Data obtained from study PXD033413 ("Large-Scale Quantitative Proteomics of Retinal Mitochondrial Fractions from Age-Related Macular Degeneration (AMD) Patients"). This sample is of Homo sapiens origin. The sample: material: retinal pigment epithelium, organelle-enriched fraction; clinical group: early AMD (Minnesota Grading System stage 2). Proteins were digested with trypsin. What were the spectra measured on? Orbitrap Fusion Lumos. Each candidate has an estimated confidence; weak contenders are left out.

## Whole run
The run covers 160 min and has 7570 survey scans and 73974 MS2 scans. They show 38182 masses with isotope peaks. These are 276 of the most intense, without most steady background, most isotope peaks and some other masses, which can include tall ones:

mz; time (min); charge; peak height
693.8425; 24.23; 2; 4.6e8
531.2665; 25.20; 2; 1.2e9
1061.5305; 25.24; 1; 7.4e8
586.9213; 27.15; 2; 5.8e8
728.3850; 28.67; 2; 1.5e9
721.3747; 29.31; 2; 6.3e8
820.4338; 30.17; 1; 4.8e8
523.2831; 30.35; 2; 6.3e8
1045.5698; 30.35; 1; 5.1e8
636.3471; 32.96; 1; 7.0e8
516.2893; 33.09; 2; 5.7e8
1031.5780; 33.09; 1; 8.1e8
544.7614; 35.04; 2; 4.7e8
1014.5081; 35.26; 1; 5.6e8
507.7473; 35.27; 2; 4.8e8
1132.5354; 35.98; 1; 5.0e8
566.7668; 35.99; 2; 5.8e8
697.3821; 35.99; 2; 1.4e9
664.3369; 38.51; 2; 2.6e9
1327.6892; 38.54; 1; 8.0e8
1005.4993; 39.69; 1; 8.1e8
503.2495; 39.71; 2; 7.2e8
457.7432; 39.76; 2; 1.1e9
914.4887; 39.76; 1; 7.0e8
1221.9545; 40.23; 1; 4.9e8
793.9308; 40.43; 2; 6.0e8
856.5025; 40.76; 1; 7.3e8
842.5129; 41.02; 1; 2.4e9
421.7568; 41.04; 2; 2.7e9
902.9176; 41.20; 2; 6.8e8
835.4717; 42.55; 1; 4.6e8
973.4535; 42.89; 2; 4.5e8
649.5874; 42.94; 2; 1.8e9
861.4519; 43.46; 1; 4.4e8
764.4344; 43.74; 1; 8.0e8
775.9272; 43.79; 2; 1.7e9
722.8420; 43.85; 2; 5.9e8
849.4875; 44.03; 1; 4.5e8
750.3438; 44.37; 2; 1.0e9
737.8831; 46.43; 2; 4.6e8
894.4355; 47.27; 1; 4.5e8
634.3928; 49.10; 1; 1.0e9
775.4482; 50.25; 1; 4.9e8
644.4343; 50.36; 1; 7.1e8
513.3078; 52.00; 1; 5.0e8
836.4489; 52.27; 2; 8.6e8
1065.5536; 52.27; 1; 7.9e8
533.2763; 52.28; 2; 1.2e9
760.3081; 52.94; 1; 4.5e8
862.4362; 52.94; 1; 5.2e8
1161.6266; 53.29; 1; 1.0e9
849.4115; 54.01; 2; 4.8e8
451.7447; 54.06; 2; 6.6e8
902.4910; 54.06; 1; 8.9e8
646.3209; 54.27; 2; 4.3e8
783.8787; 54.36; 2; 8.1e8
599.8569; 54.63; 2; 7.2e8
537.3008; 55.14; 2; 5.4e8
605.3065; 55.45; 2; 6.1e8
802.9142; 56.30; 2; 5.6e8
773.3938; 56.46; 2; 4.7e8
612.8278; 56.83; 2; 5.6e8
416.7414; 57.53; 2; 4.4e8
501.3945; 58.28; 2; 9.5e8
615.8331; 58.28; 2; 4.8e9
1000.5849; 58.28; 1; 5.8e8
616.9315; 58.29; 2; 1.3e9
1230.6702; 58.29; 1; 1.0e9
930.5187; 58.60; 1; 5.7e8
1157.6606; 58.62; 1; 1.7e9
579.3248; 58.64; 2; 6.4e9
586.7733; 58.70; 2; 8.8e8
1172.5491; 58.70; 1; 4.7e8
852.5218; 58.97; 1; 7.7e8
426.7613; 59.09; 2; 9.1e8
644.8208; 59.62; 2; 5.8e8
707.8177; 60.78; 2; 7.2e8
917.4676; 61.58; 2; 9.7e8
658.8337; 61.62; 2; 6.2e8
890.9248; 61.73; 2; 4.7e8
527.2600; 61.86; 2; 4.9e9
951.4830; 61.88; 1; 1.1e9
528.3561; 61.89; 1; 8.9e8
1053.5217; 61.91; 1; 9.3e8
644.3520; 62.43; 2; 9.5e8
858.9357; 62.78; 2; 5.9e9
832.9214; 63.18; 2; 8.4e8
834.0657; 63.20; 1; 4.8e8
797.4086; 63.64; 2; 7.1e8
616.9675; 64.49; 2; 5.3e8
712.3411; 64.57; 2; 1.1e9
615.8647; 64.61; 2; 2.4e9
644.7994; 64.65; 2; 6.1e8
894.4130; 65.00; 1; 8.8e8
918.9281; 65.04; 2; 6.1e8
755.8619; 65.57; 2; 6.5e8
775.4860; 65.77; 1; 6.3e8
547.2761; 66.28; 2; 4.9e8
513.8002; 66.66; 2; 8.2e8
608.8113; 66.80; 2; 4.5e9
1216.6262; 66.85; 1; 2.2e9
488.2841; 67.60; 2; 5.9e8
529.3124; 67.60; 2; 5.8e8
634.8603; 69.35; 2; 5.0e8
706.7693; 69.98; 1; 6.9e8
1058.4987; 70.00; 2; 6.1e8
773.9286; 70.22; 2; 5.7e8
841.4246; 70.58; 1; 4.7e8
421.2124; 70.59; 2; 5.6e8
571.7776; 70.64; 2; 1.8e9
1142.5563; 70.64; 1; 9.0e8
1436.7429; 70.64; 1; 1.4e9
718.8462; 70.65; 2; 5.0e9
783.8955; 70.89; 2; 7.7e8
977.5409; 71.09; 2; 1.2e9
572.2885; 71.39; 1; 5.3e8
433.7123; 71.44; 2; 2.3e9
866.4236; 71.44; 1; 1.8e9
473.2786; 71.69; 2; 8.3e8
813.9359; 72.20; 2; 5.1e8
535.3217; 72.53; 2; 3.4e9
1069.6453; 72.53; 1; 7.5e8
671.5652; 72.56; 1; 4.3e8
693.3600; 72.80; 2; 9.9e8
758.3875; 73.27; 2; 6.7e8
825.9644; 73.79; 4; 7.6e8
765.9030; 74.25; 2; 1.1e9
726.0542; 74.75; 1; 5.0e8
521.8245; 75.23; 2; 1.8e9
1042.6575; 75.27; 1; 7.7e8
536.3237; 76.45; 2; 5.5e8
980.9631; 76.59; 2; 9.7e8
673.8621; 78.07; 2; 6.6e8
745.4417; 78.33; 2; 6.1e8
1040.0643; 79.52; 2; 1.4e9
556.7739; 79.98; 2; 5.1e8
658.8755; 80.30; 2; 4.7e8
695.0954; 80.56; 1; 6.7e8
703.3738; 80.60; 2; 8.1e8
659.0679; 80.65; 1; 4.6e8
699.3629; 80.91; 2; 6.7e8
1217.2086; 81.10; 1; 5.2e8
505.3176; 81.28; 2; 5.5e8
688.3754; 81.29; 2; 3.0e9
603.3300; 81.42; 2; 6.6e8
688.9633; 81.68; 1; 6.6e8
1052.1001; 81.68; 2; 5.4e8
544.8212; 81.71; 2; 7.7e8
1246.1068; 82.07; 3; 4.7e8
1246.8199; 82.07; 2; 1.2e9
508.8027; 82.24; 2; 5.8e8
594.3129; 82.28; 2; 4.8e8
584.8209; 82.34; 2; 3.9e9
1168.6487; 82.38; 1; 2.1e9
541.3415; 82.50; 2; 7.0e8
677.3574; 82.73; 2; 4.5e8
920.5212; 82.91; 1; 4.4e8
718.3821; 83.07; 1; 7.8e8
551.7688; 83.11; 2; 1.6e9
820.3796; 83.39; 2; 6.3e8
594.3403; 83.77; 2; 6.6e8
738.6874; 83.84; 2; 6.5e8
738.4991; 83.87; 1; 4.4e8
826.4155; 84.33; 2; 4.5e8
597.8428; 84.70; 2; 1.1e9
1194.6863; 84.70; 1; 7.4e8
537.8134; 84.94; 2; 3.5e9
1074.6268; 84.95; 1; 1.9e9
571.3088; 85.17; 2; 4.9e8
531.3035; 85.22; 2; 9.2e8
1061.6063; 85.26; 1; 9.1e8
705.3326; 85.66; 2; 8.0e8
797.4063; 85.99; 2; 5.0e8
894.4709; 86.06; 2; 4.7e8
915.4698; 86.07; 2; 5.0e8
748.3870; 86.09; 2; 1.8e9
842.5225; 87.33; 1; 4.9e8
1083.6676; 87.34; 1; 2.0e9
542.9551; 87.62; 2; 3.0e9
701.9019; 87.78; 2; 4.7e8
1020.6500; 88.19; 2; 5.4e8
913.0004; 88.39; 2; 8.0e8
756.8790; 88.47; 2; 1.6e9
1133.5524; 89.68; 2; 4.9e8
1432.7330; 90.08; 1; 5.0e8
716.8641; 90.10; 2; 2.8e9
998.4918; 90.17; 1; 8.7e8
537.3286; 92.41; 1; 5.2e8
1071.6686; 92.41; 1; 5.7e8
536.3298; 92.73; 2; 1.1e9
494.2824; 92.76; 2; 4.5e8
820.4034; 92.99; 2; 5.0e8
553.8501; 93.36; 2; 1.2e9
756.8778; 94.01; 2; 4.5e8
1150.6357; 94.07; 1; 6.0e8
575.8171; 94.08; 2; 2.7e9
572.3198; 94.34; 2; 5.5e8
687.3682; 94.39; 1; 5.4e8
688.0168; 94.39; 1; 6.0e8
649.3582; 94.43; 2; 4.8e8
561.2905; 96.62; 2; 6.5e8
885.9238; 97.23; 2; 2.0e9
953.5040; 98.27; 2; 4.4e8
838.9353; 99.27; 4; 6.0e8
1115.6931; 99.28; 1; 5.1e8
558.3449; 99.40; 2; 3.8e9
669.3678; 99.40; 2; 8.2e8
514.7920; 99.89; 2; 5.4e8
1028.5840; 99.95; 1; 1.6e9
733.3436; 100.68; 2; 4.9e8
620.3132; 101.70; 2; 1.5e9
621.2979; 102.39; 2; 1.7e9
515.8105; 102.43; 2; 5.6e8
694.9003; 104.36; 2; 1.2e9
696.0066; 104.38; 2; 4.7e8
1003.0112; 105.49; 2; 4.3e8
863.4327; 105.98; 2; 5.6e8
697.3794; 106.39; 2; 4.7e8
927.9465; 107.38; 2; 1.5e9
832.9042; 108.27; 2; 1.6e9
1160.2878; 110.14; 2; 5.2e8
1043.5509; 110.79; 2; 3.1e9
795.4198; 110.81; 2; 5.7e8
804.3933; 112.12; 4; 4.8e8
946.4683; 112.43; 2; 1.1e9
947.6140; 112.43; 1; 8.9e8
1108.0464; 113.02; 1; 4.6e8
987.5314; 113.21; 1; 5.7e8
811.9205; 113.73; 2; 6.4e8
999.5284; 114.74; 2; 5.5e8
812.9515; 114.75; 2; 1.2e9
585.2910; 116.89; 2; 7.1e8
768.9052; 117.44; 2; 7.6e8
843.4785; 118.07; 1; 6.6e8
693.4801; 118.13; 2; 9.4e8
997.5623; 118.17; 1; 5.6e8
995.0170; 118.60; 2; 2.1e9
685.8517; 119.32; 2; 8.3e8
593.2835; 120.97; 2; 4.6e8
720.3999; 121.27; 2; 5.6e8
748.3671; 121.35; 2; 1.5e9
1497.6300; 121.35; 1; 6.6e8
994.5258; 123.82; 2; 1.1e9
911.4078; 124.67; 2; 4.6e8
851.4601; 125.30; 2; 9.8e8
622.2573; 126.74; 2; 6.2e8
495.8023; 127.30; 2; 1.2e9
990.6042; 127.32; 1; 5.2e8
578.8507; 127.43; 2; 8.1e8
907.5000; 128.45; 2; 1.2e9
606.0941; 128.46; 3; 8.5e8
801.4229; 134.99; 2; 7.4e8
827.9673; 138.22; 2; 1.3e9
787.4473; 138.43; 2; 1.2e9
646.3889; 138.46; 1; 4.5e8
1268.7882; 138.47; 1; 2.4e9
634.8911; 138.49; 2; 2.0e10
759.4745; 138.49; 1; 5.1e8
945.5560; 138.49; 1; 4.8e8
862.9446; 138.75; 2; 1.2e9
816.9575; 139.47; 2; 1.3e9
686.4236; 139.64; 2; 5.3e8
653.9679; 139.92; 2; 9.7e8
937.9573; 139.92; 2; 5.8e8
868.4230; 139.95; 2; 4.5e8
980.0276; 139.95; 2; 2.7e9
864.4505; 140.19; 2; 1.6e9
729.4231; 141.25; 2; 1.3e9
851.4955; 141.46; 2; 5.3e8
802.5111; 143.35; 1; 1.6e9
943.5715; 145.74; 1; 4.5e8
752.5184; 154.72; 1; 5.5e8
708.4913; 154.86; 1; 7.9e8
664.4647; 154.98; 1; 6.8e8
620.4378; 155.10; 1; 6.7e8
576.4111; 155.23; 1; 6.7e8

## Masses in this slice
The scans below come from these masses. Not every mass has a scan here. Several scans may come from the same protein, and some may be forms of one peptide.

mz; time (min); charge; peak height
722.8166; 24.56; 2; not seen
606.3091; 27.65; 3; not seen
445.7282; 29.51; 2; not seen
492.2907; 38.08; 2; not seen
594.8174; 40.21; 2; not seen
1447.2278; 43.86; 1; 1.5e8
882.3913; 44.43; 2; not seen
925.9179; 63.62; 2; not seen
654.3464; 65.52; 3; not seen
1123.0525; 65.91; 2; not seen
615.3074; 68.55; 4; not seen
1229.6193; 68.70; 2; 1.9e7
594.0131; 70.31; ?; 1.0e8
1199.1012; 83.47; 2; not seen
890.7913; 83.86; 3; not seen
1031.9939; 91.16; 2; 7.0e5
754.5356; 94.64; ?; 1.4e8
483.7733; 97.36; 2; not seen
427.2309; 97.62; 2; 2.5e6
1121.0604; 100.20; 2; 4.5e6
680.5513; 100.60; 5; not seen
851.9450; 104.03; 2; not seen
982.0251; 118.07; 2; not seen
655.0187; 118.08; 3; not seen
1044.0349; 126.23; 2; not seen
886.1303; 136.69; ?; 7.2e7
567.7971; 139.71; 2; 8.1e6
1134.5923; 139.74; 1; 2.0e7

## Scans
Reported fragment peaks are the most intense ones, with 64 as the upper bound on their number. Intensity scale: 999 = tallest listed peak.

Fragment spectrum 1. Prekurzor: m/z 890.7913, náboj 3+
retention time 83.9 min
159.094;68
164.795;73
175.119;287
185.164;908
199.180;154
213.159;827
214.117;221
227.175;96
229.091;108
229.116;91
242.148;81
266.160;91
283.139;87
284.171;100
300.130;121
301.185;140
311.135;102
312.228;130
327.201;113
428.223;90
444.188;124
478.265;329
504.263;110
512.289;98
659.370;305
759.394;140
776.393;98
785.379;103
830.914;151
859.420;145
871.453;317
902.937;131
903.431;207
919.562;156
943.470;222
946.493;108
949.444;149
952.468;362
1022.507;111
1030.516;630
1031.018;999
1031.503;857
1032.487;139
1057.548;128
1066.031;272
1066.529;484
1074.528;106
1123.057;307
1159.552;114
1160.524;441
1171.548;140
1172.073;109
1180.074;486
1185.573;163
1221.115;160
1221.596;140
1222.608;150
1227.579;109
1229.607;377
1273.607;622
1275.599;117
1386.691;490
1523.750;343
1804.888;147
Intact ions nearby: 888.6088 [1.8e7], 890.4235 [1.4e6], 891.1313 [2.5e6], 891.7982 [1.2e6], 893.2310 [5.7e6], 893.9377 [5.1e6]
Possible peptides: {"VLVNNAGVVSGHHLLEC(cam)PDELIER": "firm"}
Assignments:
175.119 y1
185.164 a2
199.180 int(LL-28)
213.159 b2
214.117 int(VN)
227.175 int(LL)
229.091 int(NN)
300.130 int(NNA)
312.228 b3
327.201 int(LVN)
659.370 y5
830.914 y13(2+)
859.420 y14(2+)
871.453 y7
902.937 y15(2+)
943.470 y16-18(2+)
952.468 y16(2+)
1030.516 y18(2+)
1031.018 y18(2+) iso1
1066.031 y19(2+)
1066.529 y19(2+) iso1
1123.057 y20(2+)
1160.524 y9
1180.074 y21(2+)
1229.607 y22(2+)
1273.607 y10
1386.691 y11
1523.750 y12

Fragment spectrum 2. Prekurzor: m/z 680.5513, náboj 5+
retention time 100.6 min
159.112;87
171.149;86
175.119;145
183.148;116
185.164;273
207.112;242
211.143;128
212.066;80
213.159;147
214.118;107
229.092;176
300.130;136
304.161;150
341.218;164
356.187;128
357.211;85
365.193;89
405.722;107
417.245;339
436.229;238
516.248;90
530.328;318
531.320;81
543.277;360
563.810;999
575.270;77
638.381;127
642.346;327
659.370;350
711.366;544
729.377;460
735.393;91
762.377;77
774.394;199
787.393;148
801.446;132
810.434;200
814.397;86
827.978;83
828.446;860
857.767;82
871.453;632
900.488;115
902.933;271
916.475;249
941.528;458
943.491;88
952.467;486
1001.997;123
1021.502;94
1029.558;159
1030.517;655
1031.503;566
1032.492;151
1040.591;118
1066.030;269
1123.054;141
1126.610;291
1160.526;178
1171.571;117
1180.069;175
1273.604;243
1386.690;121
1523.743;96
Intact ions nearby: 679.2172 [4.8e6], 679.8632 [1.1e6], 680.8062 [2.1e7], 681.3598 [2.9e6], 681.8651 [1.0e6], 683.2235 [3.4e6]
Compared with scan 1, this peptide measures about 728.37 Da heavier. Shared peaks include scan 1's y11, y12, y15(2+), y16(2+), y18(2+), y19(2+), y20(2+) and y21(2+). Moved by the same mass: scan 1's b2 to 941.528 (b9 here), b3 to 1040.591 (b10 here).
Possible peptides: {"KEVGEVSVLVNNAGVVSGHHLLEC(cam)PDELIER": "firm"}
Assignments:
175.119 y1
185.164 int(VL-28)
213.159 int(VL)
214.118 int(VN)
229.092 int(NN)
300.130 int(NNA)
304.161 y2
356.187 b7-18(2+)
357.211 b3
365.193 b7(2+)
405.722 b8-18(2+)
417.245 y3
436.229 y7(2+)
516.248 y8(2+)
530.328 y4
543.277 b5
642.346 b6
659.370 y5
711.366 b7-18
729.377 b7
762.377 y12(2+)
774.394 y6
810.434 b8-18
828.446 b8
857.767 y23(3+)
871.453 y7
902.933 y15(2+)
941.528 b9
952.467 y16(2+)
1001.997 y17(2+)
1021.502 y18-18(2+)
1030.517 y18(2+)
1040.591 b10
1066.030 y19(2+)
1123.054 y20(2+)
1160.526 y9
1171.571 y21-17(2+)
1180.069 y21(2+)
1273.604 y10
1386.690 y11
1523.743 y12

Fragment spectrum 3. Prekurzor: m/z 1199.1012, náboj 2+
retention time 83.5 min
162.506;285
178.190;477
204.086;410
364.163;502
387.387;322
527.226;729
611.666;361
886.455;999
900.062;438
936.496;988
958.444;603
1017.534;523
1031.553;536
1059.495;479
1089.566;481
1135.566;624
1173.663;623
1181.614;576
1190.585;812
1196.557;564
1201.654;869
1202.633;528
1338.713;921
Possible peptides: {"RTELFIAAEGIHTGQFVYC(cam)GK": "good"}
Assignments:
364.163 y3
527.226 y4
886.455 b16(2+)
958.444 y8
1017.534 b18(2+)
1031.553 b9
1059.495 y9
1173.663 a11
1190.585 p-17(2+)
1196.557 y10
1201.654 b11
1338.713 b12

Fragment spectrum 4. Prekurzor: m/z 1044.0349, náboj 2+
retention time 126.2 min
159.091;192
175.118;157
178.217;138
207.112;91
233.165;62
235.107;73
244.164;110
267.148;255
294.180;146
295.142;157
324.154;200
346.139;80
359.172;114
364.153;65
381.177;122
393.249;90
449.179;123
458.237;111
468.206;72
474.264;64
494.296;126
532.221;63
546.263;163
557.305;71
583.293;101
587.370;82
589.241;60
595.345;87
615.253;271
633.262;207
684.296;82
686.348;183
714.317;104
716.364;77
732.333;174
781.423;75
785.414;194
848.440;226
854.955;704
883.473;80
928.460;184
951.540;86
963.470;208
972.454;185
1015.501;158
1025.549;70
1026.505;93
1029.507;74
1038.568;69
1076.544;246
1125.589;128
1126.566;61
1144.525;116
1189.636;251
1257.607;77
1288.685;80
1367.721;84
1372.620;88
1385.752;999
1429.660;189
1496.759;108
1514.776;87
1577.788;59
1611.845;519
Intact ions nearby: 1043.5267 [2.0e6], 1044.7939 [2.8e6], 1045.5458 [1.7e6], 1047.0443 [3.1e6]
Possible peptides: {"SFSGPPEPVLLDSSSILADR": "firm"}
Assignments:
175.118 y1
207.112 a2
235.107 b2
324.154 int(PPE)
381.177 int(GPPE)
474.264 y4
684.296 b7-18
848.440 y8
854.955 y16(2+)
883.473 y17(2+)
963.470 y9
1076.544 y10
1189.636 y11
1385.752 y13
1611.845 y15

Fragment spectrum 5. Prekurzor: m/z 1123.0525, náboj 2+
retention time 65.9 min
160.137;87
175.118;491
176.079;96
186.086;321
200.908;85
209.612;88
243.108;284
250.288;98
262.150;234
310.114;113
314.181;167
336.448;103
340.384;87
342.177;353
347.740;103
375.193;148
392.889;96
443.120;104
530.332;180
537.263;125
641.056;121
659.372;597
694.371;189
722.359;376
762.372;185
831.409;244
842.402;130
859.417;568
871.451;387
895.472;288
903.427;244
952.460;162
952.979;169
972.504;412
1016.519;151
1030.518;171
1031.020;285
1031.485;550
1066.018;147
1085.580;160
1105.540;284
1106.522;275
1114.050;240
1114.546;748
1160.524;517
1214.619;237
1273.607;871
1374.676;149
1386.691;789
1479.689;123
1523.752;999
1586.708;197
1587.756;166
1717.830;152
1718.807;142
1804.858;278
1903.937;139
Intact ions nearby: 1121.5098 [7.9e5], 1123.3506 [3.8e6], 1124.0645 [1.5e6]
Against scan 1, this peptide measures about 425.26 Da lighter. Recurring here: scan 1's y7, y9, y10, y11, y12, y16(2+), y18(2+) and y19(2+).
Possible peptides: {"NAGVVSGHHLLEC(cam)PDELIER": "firm"}
Assignments:
175.118 y1
186.086 b2
243.108 b3
314.181 a4
342.177 b4
530.332 y4
659.372 y5
722.359 b8
762.372 y12(2+)
842.402 b9-17
859.417 b9
871.451 y7
952.460 y16(2+)
972.504 b10
1030.518 y18(2+)
1031.020 y18(2+) iso1
1031.485 y8
1066.018 y19(2+)
1085.580 b11
1114.050 p-18(2+)
1114.546 p-17(2+)
1160.524 y9
1214.619 b12
1273.607 y10
1374.676 b13
1386.691 y11
1523.752 y12
1586.708 b15
1717.830 y14
1804.858 y15
1903.937 y16

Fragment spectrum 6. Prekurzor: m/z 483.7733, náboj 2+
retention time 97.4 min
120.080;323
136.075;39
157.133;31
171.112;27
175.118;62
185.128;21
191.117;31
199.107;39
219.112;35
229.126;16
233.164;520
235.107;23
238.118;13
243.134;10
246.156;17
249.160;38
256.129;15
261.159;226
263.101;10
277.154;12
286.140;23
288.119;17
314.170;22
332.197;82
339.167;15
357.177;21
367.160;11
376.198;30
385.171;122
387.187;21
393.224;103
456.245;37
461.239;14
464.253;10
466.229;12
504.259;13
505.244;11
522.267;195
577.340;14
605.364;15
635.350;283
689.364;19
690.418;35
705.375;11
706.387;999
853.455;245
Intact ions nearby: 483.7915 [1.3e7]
Possible peptides: {"LFALEFAR": "firm"}
Assignments:
120.080 imm. F
157.133 int(AL-28)
175.118 y1
185.128 int(AL)
191.117 int(FA-28)
219.112 int(FA)
229.126 y2-17
233.164 a2
243.134 int(LE)
246.156 y2
261.159 b2
314.170 int(ALE)
332.197 b3
376.198 y3-17
393.224 y3
461.239 int(FALE)
504.259 y4-18
505.244 y4-17
522.267 y4
635.350 y5
689.364 y6-17
706.387 y6
853.455 y7

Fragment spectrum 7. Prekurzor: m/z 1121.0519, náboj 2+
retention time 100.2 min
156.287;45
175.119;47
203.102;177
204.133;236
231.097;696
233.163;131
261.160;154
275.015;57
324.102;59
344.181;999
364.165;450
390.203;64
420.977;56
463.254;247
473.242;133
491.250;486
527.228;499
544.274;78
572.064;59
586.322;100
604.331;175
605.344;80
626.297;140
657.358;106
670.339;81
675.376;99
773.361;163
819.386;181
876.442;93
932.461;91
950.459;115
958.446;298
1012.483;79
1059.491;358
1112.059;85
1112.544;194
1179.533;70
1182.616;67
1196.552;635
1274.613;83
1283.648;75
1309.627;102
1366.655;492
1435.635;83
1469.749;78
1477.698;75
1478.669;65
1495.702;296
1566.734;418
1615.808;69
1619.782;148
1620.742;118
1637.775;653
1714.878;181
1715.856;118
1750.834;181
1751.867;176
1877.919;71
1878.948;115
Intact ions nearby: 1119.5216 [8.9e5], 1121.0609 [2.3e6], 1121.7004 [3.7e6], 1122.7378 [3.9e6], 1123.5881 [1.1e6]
Against scan 3, this peptide measures about 156.10 Da lighter. Recurring here: that scan's y3, y4, y8, y9 and y10. Shifted by that mass: that scan's b12 to 1182.616 (b11 here).
Possible peptides: {"TELFIAAEGIHTGQFVYC(cam)GK": "firm"}
Assignments:
203.102 a2
204.133 y2
231.097 b2
233.163 int(LF-28)
261.160 int(LF)
324.102 int(YC(cam))
344.181 b3
364.165 y3
390.203 int(ELF)
463.254 a4
473.242 b4-18
491.250 b4
527.228 y4
586.322 b5-18
604.331 b5
626.297 y5
657.358 b6-18
675.376 b6
773.361 y6
819.386 y15(2+)
932.461 b9
958.446 y8
1059.491 y9
1112.059 p-18(2+)
1112.544 p-17(2+)
1179.533 y10-17
1182.616 b11
1196.552 y10
1283.648 b12
1309.627 y11
1366.655 y12
1477.698 y13-18
1478.669 y13-17
1495.702 y13
1566.734 y14
1615.808 b15
1619.782 y15-18
1620.742 y15-17
1637.775 y15
1714.878 b16
1750.834 y16
1877.919 b17

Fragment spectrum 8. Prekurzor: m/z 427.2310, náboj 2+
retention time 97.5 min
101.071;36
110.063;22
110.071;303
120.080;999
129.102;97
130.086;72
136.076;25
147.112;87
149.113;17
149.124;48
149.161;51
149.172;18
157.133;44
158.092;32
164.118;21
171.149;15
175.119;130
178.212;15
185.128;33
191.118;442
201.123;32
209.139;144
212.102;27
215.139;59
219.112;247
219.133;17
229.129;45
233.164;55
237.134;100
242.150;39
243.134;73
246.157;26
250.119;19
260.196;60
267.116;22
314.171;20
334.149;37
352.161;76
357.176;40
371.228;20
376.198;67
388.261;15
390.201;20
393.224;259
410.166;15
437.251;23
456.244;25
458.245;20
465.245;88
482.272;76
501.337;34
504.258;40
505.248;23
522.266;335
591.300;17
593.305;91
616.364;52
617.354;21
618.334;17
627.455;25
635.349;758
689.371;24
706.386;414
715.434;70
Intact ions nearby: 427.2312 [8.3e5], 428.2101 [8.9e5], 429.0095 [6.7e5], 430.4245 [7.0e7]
Against scan 6, this peptide measures about 113.08 Da lighter. Recurring here: that scan's y1, y2, y3, y4, y5 and y6. Shifted by that mass: scan 6's b3 to 219.112 (b2 here).
Possible peptides: {"FALEFAR": "firm"}
Assignments:
120.080 imm. F
157.133 int(AL-28)
158.092 y1-17
175.119 y1
185.128 int(AL)
191.118 a2
215.139 int(LE-28)
219.112 b2
229.129 y2-17
243.134 int(LE)
246.157 y2
314.171 int(ALE)
376.198 y3-17
390.201 int(LEF)
393.224 y3
504.258 y4-18
522.266 y4
635.349 y5
706.386 y6

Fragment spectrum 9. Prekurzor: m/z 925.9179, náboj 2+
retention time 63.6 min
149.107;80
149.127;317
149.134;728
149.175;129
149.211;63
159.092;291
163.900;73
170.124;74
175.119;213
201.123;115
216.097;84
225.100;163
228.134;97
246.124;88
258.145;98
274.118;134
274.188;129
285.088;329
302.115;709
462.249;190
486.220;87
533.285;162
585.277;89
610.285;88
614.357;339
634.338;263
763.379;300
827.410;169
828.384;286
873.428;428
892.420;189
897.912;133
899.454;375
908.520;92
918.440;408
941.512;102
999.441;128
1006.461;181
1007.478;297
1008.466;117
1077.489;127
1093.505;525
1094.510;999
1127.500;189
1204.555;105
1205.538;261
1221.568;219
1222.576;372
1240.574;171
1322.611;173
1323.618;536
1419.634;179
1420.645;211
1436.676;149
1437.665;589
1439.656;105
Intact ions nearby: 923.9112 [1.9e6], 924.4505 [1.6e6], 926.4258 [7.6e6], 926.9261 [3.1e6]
Possible peptides: {"WDINTQSNEETAGMVR": "firm"}
Assignments:
159.092 imm. W
175.119 y1
274.118 a2
274.188 y2
302.115 b2
462.249 y4
533.285 y5
634.338 y6
763.379 y7
892.420 y8
1006.461 y9
1093.505 y10
1221.568 y11
1322.611 y12
1419.634 y13-17
1420.645 y13-17 iso1

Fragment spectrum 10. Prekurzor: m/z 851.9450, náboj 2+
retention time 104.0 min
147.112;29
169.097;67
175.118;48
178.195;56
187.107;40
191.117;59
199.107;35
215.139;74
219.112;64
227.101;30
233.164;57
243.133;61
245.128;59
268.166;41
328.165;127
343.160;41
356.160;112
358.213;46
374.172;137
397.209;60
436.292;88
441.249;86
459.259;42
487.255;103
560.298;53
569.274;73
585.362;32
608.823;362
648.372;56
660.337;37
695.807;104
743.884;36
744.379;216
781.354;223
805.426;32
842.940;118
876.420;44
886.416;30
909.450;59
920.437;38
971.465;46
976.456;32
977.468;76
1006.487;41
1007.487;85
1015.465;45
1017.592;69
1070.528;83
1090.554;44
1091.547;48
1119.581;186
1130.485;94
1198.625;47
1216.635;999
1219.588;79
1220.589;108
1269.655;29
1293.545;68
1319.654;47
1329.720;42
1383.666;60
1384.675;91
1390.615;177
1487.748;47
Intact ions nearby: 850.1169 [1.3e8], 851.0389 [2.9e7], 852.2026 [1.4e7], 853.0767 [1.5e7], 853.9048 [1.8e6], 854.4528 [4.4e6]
Possible peptides: {"EPFLPPLKPDYC(cam)VK": "firm"}
Assignments:
147.112 y1
199.107 a2
227.101 b2
245.128 int(PF)
356.160 b3-18
358.213 int(PFL)
374.172 b3
436.292 int(PPLK)
459.259 a4
487.255 b4
560.298 y9(2+)
569.274 y4
608.823 y10(2+)
648.372 int(PPLKPD)
781.354 y6
842.940 p-18(2+)
909.450 y7
1119.581 y9
1198.625 y10-18
1216.635 y10
1329.720 y11

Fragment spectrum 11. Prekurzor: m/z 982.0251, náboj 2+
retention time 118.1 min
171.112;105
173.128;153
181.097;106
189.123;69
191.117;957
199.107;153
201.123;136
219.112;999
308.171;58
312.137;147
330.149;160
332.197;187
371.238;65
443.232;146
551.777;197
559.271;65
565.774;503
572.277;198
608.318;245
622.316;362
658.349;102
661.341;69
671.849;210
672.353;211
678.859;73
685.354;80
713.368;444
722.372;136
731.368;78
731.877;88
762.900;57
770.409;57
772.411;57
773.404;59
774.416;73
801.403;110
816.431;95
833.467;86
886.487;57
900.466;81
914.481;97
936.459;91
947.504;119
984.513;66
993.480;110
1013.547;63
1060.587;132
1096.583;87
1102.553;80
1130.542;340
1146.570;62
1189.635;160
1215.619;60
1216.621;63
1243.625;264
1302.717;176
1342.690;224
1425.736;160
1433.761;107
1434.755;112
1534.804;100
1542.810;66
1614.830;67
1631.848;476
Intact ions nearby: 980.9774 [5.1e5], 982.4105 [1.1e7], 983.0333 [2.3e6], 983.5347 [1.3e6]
Possible peptides: {"AFLPTMLEINHGHIVTVA": "firm"}
Assignments:
171.112 y2-18
189.123 y2
191.117 a2
219.112 b2
308.171 int(GHI)
312.137 int(PTM-18)
330.149 int(PTM)
332.197 b3
443.232 int(LPTM)
572.277 int(PTMLE)
661.341 b6
685.354 int(PTMLEI)
731.368 b13(2+)
774.416 b7
816.431 y15(2+)
833.467 y8
947.504 y9
1060.587 y10
1189.635 y11
1302.717 y12
1433.761 y13
1434.755 y13 iso1
1534.804 y14
1614.830 y15-17
1631.848 y15

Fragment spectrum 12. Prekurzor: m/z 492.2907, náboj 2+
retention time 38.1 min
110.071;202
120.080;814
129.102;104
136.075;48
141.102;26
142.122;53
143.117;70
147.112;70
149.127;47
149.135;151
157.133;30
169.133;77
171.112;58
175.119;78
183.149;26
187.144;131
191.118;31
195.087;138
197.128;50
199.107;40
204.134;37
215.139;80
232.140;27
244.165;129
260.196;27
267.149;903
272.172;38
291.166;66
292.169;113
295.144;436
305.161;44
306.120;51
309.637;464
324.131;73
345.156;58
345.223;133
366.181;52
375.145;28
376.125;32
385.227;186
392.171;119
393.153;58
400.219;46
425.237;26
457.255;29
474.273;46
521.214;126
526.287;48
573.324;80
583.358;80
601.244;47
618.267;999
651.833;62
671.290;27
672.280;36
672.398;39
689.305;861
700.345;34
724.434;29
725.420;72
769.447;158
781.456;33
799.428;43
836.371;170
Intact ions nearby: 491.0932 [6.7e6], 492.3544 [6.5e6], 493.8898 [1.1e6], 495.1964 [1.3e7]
Possible peptides: {"ITPVEVTPK": "good"}
Assignments:
129.102 y1-18
147.112 y1
187.144 a2
197.128 b2-18
215.139 b2
244.165 y2
385.227 y7(2+)
573.324 y5
672.398 y6
769.447 y7
Another precursor seems to contribute: FFAPEC(cam)GR (2+), giving y1 175.119, y2 232.140, b2 295.144, b3 366.181, y3 392.171, y4 521.214, y5 618.267, y6 689.305, y7 836.371

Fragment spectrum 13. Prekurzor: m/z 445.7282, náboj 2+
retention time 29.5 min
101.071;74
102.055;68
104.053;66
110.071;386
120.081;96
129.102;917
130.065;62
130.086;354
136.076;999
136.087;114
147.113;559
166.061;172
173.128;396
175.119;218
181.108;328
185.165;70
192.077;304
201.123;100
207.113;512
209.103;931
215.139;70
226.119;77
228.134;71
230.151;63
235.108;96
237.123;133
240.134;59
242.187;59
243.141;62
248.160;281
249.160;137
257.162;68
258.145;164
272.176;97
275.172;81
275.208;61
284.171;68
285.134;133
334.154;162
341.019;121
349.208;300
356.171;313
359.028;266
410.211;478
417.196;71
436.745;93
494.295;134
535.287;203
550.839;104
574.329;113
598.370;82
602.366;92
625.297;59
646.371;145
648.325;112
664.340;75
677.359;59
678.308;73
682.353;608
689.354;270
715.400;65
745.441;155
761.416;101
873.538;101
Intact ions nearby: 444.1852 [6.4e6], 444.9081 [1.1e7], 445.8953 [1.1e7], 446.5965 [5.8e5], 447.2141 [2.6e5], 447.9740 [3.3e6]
Possible peptides: {"AHFWTTK": "firm"}
Assignments:
110.071 imm. H
120.081 imm. F
129.102 y1-18
130.086 y1-17
147.113 y1
181.108 a2
209.103 b2
230.151 y2-18
248.160 y2
349.208 y3
356.171 b3
410.211 y6(2+)
535.287 y4
664.340 y5-18
682.353 y5

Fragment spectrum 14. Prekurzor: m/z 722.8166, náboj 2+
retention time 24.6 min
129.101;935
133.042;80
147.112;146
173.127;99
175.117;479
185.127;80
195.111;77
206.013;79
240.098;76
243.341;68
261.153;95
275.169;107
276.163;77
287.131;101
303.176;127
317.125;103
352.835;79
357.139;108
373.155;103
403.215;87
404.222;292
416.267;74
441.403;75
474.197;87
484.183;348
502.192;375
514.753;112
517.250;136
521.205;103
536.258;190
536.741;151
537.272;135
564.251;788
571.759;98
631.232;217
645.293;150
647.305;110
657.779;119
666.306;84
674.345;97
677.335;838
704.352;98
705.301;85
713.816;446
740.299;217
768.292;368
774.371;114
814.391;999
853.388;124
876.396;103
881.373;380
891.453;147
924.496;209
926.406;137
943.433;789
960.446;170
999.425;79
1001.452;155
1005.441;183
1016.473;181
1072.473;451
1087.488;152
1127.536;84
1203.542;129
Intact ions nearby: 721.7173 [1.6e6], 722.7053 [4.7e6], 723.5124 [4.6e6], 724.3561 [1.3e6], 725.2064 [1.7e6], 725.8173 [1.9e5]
Possible peptides: {"C(pyrocam)TKEEHLC(cam)TQR": "fair"}
Assignments:
133.042 imm. C(cam)
175.117 y1
303.176 y2
373.155 b3
404.222 y3
474.197 a4
484.183 b4-18
502.192 b4
521.205 b8(2+)
536.741 y8(2+)
564.251 y4
631.232 b5
677.335 y5
740.299 a6
768.292 b6
814.391 y6
881.373 b7
926.406 y7-17
943.433 y7
1072.473 y8

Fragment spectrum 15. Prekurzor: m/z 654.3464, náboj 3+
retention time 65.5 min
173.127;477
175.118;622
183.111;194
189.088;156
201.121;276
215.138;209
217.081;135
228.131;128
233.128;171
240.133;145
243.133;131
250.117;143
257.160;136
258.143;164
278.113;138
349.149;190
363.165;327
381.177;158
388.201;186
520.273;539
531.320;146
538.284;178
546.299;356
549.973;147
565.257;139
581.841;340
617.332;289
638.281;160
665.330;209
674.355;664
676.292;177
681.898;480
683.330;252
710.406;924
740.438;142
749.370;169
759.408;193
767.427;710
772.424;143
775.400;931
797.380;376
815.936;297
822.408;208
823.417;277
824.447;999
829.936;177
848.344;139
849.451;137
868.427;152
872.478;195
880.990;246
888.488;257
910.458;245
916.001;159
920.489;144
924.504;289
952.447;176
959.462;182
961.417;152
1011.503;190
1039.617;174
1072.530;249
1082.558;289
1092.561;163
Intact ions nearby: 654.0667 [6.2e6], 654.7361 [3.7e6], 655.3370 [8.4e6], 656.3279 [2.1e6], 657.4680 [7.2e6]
Possible peptides: {"EKSVAGQVC(cam)LITGAGSGLGR as its M+1 isotope": "good"}
Assignments:
175.118 y1
228.131 int(VAG)
240.133 b2-18
258.143 b2
388.201 y9(2+)
546.299 y6
617.332 y7
674.355 y8
683.330 b7-17
775.400 y9
888.488 y10
916.001 y19(2+)
959.462 b9
1072.530 b10

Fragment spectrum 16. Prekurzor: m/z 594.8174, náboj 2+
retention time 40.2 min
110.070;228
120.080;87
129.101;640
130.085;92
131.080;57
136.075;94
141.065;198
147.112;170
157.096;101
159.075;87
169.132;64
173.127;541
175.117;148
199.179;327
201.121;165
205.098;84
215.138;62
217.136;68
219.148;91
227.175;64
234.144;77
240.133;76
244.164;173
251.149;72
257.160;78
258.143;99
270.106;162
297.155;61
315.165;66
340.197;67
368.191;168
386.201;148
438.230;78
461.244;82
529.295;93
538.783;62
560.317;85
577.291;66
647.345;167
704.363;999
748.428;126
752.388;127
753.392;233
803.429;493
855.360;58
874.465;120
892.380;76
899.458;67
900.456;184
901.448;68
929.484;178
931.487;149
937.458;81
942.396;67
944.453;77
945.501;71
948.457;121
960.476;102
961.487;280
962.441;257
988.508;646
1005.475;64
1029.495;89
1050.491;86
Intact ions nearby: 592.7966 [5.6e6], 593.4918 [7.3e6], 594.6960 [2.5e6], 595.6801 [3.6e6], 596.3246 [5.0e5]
Possible peptides: {"SLGGAVGSVASGAR": "firm"}
Assignments:
129.101 int(VG-28)
131.080 int(AS-28)
141.065 int(AS-18)
157.096 int(VG)
159.075 int(AS)
173.127 a2
175.117 y1
201.121 b2
240.133 b3-18
258.143 b3
297.155 b4-18
315.165 b4
368.191 b5-18
386.201 b5
461.244 y5
560.317 y6
647.345 y7
704.363 y8
803.429 y9
874.465 y10
931.487 y11
988.508 y12

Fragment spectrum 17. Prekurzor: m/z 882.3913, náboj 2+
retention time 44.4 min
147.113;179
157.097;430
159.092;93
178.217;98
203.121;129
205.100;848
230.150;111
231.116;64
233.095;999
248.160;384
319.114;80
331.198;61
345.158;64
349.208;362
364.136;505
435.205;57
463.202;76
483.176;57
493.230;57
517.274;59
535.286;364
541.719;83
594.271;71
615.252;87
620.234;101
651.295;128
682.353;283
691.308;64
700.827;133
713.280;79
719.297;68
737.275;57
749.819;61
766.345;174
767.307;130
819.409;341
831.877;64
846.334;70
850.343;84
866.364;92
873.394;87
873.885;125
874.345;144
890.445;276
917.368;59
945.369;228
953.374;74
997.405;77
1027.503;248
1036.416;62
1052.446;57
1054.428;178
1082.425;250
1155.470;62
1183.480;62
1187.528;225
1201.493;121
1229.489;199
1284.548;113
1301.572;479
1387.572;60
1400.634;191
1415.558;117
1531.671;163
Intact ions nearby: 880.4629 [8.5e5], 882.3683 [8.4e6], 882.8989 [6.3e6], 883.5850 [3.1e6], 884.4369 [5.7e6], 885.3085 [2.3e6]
Against scan 13, this peptide measures about 873.33 Da heavier. The peaks in common include that scan's y1, y2, y3, y4 and y5. Moved by the same mass: scan 13's b2 to 1082.425 (b9 here), b3 to 1229.489 (b10 here).
Possible peptides: {"TMMVNC(cam)HAHFWTTK": "firm"}
Assignments:
147.113 y1
159.092 imm. W
203.121 int(MV-28)
205.100 a2
230.150 y2-18
231.116 int(MV)
233.095 b2
248.160 y2
331.198 y3-18
345.158 int(MVN)
349.208 y3
364.136 b3
435.205 a4
463.202 b4
483.176 int(NC(cam)HA)
493.230 int(HAHF)
517.274 y4-18
535.286 y4
541.719 b9(2+)
594.271 y9(2+)
615.252 b10(2+)
651.295 y10(2+)
682.353 y5
700.827 y11(2+)
737.275 b6
749.819 b12-18(2+)
766.345 y12(2+)
819.409 y6
831.877 y13(2+)
846.334 a7
873.394 p-18(2+)
873.885 p-17(2+)
874.345 b7
890.445 y7
945.369 b8
1027.503 y8
1054.428 a9
1082.425 b9
1187.528 y9
1201.493 a10
1229.489 b10
1284.548 y10-17
1301.572 y10
1387.572 a11
1400.634 y11
1415.558 b11
1531.671 y12

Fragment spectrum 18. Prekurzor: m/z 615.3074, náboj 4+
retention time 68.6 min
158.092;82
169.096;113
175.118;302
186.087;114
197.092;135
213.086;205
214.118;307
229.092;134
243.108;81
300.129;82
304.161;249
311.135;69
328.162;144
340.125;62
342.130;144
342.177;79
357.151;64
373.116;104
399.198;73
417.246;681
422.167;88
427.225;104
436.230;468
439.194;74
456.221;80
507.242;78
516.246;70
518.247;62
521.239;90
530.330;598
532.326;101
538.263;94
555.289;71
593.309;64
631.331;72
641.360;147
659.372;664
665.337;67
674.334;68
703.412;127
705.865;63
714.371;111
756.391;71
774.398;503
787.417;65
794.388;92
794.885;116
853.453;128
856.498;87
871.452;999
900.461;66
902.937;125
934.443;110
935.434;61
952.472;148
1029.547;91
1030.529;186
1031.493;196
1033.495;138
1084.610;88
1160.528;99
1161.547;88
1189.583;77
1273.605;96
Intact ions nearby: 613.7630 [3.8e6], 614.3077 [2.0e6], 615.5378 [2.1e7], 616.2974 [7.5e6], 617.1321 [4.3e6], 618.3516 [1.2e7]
Compared with scan 1, the neutral mass is about 212.15 Da lighter. Shared peaks include that scan's y1, y5, y7, y9, y10, y15(2+) and y16(2+).
Possible peptides: {"VNNAGVVSGHHLLEC(cam)PDELIER": "firm"}
Assignments:
158.092 y1-17
175.118 y1
186.087 int(NA)
197.092 b2-17
213.086 int(PD)
214.118 b2
229.092 int(NN)
243.108 int(NAG)
300.129 int(NNA)
304.161 y2
311.135 b3-17
328.162 b3
342.130 int(PDE)
342.177 int(NAGV)
357.151 int(NNAG)
373.116 int(C(cam)PD)
399.198 b4
417.246 y3
427.225 y7-18(2+)
436.230 y7(2+)
439.194 b5-17
456.221 b5
507.242 y8-18(2+)
516.246 y8(2+)
530.330 y4
538.263 b6-17
555.289 b6
593.309 b12(2+)
641.360 y5-18
659.372 y5
705.865 b14-17(2+)
714.371 b14(2+)
756.391 y6-18
774.398 y6
794.388 b15(2+)
794.885 b15(2+) iso1
871.452 y7
902.937 y15(2+)
952.472 y16(2+)
1160.528 y9
1273.605 y10

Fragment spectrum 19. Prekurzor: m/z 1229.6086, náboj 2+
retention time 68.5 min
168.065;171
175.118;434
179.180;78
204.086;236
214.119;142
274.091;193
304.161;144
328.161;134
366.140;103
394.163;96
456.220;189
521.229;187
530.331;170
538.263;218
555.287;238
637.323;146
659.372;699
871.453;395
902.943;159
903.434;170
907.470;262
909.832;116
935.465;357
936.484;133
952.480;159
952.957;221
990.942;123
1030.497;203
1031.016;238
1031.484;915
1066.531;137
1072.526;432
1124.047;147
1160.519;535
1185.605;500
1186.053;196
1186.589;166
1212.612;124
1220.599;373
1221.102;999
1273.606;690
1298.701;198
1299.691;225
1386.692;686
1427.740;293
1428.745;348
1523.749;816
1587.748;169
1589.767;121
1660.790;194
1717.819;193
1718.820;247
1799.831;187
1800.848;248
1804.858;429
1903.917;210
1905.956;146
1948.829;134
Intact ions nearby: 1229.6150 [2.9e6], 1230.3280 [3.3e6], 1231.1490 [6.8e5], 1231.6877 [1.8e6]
The same neutral mass as scan 18, at another charge and at about the same time. The peaks in common include scan 18's y2, y4, y5, y7, y9, y10, y15(2+) and y16(2+).
Possible peptides: {"VNNAGVVSGHHLLEC(cam)PDELIER": "firm"}
Assignments:
175.118 y1
214.119 b2
304.161 y2
328.161 b3
456.220 b5
530.331 y4
538.263 b6-17
555.287 b6
637.323 b7-17
659.372 y5
871.453 y7
902.943 y15(2+)
907.470 a10
935.465 b10
952.480 y16(2+)
1030.497 y18(2+)
1031.484 y8
1072.526 b11
1160.519 y9
1185.605 b12
1220.599 p-18(2+)
1221.102 p-17(2+)
1273.606 y10
1298.701 b13
1386.692 y11
1427.740 b14
1428.745 b14 iso1
1523.749 y12
1587.748 b15
1660.790 y13
1717.819 y14
1718.820 y14 iso1
1799.831 b17
1800.848 b17 iso1
1804.858 y15
1903.917 y16

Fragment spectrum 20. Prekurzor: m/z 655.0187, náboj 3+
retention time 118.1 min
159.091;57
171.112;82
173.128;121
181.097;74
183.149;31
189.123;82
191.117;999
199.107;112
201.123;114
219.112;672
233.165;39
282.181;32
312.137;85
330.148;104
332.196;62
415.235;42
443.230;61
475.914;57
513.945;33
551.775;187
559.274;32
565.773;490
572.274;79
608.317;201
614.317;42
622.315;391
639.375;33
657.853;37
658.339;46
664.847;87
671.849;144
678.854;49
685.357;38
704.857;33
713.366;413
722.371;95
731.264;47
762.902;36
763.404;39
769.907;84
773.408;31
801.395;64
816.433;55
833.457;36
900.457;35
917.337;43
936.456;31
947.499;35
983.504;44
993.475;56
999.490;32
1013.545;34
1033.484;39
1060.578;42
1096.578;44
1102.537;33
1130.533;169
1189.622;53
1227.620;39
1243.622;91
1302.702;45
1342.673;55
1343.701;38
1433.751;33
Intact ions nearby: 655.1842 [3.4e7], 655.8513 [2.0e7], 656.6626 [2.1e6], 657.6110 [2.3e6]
Same neutral mass as scan 11, at another charge and at about the same time. Recurring here: that scan's y2, y8, y9, y10, y11, y12, y13 and y15(2+).
Possible peptides: {"AFLPTMLEINHGHIVTVA": "firm"}
Assignments:
171.112 y2-18
189.123 y2
191.117 a2
219.112 b2
312.137 int(PTM-18)
330.148 int(PTM)
332.196 b3
443.230 int(LPTM)
572.274 int(PTMLE)
639.375 y6
685.357 int(PTMLEI)
722.371 b13-18(2+)
816.433 y15(2+)
833.457 y8
947.499 y9
1060.578 y10
1189.622 y11
1302.702 y12
1433.751 y13

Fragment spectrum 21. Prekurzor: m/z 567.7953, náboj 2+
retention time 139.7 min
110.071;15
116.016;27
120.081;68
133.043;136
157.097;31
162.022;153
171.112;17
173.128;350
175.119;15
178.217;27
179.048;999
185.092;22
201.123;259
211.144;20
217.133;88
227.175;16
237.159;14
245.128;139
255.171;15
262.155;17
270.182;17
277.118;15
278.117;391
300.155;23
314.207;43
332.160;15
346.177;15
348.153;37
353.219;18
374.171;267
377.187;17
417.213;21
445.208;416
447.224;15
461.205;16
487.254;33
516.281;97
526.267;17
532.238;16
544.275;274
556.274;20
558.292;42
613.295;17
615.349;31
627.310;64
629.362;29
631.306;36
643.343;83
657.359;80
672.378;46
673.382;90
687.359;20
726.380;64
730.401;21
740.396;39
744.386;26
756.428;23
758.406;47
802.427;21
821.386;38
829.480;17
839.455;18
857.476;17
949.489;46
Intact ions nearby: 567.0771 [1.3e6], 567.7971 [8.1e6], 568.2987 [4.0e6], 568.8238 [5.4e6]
Possible peptides: {"SILPFEAVVC(cam)": "firm"}
Assignments:
120.081 imm. F
133.043 imm. C(cam)
171.112 int(AV)
173.128 a2
179.048 y1
201.123 b2
211.144 int(LP)
217.133 int(PF-28)
227.175 int(IL)
245.128 int(PF)
270.182 int(AVV)
277.118 int(FE)
278.117 y2
300.155 int(EAV)
314.207 b3
348.153 int(FEA)
374.171 int(PFE)
377.187 y3
445.208 int(PFEA)
447.224 int(FEAV)
487.254 int(LPFE)
544.275 int(PFEAV)
643.343 int(PFEAVV)
740.396 b7-18
758.406 b7
821.386 y7
829.480 a8
857.476 b8

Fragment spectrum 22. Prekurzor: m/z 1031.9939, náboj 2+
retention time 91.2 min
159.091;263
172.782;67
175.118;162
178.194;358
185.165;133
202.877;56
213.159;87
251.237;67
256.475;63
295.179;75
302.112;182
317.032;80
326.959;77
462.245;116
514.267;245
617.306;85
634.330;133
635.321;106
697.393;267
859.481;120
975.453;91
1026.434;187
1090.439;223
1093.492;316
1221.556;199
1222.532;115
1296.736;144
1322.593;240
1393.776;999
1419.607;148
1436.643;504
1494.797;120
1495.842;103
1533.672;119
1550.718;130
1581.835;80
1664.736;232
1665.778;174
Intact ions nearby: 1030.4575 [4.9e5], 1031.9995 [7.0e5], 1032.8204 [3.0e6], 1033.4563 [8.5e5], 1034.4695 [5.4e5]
Relative to scan 9, the neutral mass is about 212.15 Da heavier. Shared peaks include that scan's y1, y4, y6, y10, y11 and y12. Shifted by that mass: that scan's b2 to 514.267 (b4 here).
Possible peptides: {"VLWDINTQSNEETAGMVR": "firm"}
Assignments:
159.091 imm. W
175.118 y1
185.165 a2
213.159 b2
302.112 int(WD)
462.245 y4
514.267 b4
617.306 y6-17
634.330 y6
1093.492 y10
1221.556 y11
1322.593 y12
1419.607 y13-17
1436.643 y13
1664.736 y15

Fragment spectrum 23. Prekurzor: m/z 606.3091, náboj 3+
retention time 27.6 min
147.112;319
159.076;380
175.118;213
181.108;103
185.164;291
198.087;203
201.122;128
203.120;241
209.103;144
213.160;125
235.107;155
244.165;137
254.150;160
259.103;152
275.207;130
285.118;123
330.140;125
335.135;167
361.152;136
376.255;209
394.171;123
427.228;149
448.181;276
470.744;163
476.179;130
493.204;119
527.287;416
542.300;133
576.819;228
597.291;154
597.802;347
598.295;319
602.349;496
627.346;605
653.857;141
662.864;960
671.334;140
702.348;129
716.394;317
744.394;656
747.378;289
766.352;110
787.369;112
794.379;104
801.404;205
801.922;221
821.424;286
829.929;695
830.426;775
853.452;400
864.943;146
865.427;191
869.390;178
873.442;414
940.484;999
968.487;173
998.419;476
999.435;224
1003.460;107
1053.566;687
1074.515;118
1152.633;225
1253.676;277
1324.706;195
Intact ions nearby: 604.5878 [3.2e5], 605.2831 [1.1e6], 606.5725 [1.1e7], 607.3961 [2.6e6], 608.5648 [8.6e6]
Possible peptides: {"ASGNYATVISHNPETKK": "firm"}
Assignments:
147.112 y1
159.076 b2
185.164 int(VI-28)
198.087 b3-18
201.122 int(TV)
213.160 int(VI)
235.107 int(YA)
259.103 int(SGN)
275.207 y2
330.140 b4
335.135 int(GNY)
376.255 y3
427.228 y7(2+)
470.744 y8(2+)
476.179 b5-17
493.204 b5
527.287 y9(2+)
576.819 y10(2+)
602.349 y5
627.346 y11(2+)
653.857 y12-18(2+)
662.864 y12(2+)
716.394 y6
744.394 y13(2+)
821.424 y15-17(2+)
829.929 y15(2+)
830.426 y15(2+) iso1
853.452 y7
873.442 y16(2+)
940.484 y8
1053.566 y9
1152.633 y10
1253.676 y11
1324.706 y12

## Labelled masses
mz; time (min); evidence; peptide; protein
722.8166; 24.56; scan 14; C(pyrocam)TKEEHLC(cam)TQR (uncertain); TPM3, if the peptide is right
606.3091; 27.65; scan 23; ASGNYATVISHNPETKK; RPL8
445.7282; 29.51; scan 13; AHFWTTK; RDH10 (or a close relative)
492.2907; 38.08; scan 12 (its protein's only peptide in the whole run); ITPVEVTPK; PEX1 (rests on one peptide)
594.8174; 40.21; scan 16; SLGGAVGSVASGAR; ZNRF2
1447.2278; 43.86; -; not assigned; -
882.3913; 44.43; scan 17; TMMVNC(cam)HAHFWTTK; RDH10
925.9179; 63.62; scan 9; WDINTQSNEETAGMVR; RDH10
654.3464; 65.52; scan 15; EKSVAGQVC(cam)LITGAGSGLGR as its M+1 isotope; RDH10
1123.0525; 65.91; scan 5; NAGVVSGHHLLEC(cam)PDELIER; RDH10
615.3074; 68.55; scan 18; VNNAGVVSGHHLLEC(cam)PDELIER; RDH10
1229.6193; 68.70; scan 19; VNNAGVVSGHHLLEC(cam)PDELIER; RDH10
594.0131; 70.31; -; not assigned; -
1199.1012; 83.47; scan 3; RTELFIAAEGIHTGQFVYC(cam)GK; RPL8
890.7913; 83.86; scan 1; VLVNNAGVVSGHHLLEC(cam)PDELIER; RDH10
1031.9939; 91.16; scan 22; VLWDINTQSNEETAGMVR; RDH10
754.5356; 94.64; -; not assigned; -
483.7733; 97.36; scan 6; LFALEFAR; RDH10
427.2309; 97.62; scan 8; FALEFAR; RDH10
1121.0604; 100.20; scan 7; TELFIAAEGIHTGQFVYC(cam)GK; RPL8
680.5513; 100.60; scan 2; KEVGEVSVLVNNAGVVSGHHLLEC(cam)PDELIER; RDH10
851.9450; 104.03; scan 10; EPFLPPLKPDYC(cam)VK; RDH10
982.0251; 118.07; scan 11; AFLPTMLEINHGHIVTVA; RDH10
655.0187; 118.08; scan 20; AFLPTMLEINHGHIVTVA; RDH10
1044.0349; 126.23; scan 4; SFSGPPEPVLLDSSSILADR; SEC23A
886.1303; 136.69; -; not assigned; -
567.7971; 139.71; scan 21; SILPFEAVVC(cam); RDH10
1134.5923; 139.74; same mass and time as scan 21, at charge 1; SILPFEAVVC(cam); RDH10

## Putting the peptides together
- Scans 1, 2, 5, 6, 8, 9, 10, 11, 13, 15, 17, 18, 19, 20, 21 and 22: 14 peptides of Retinol dehydrogenase 10 (RDH10, Q8IZV5). These scans cover residues 31-58, 64-81, 134-196, 261-274 and 301-310 of its 341 residues. 1 of the peptides could also come from a close relative.
- Scans 3, 7 and 23: 3 peptides of Large ribosomal subunit protein uL2 (RPL8, P62917). These scans cover residues 72-92 and 129-145 of its 257 residues.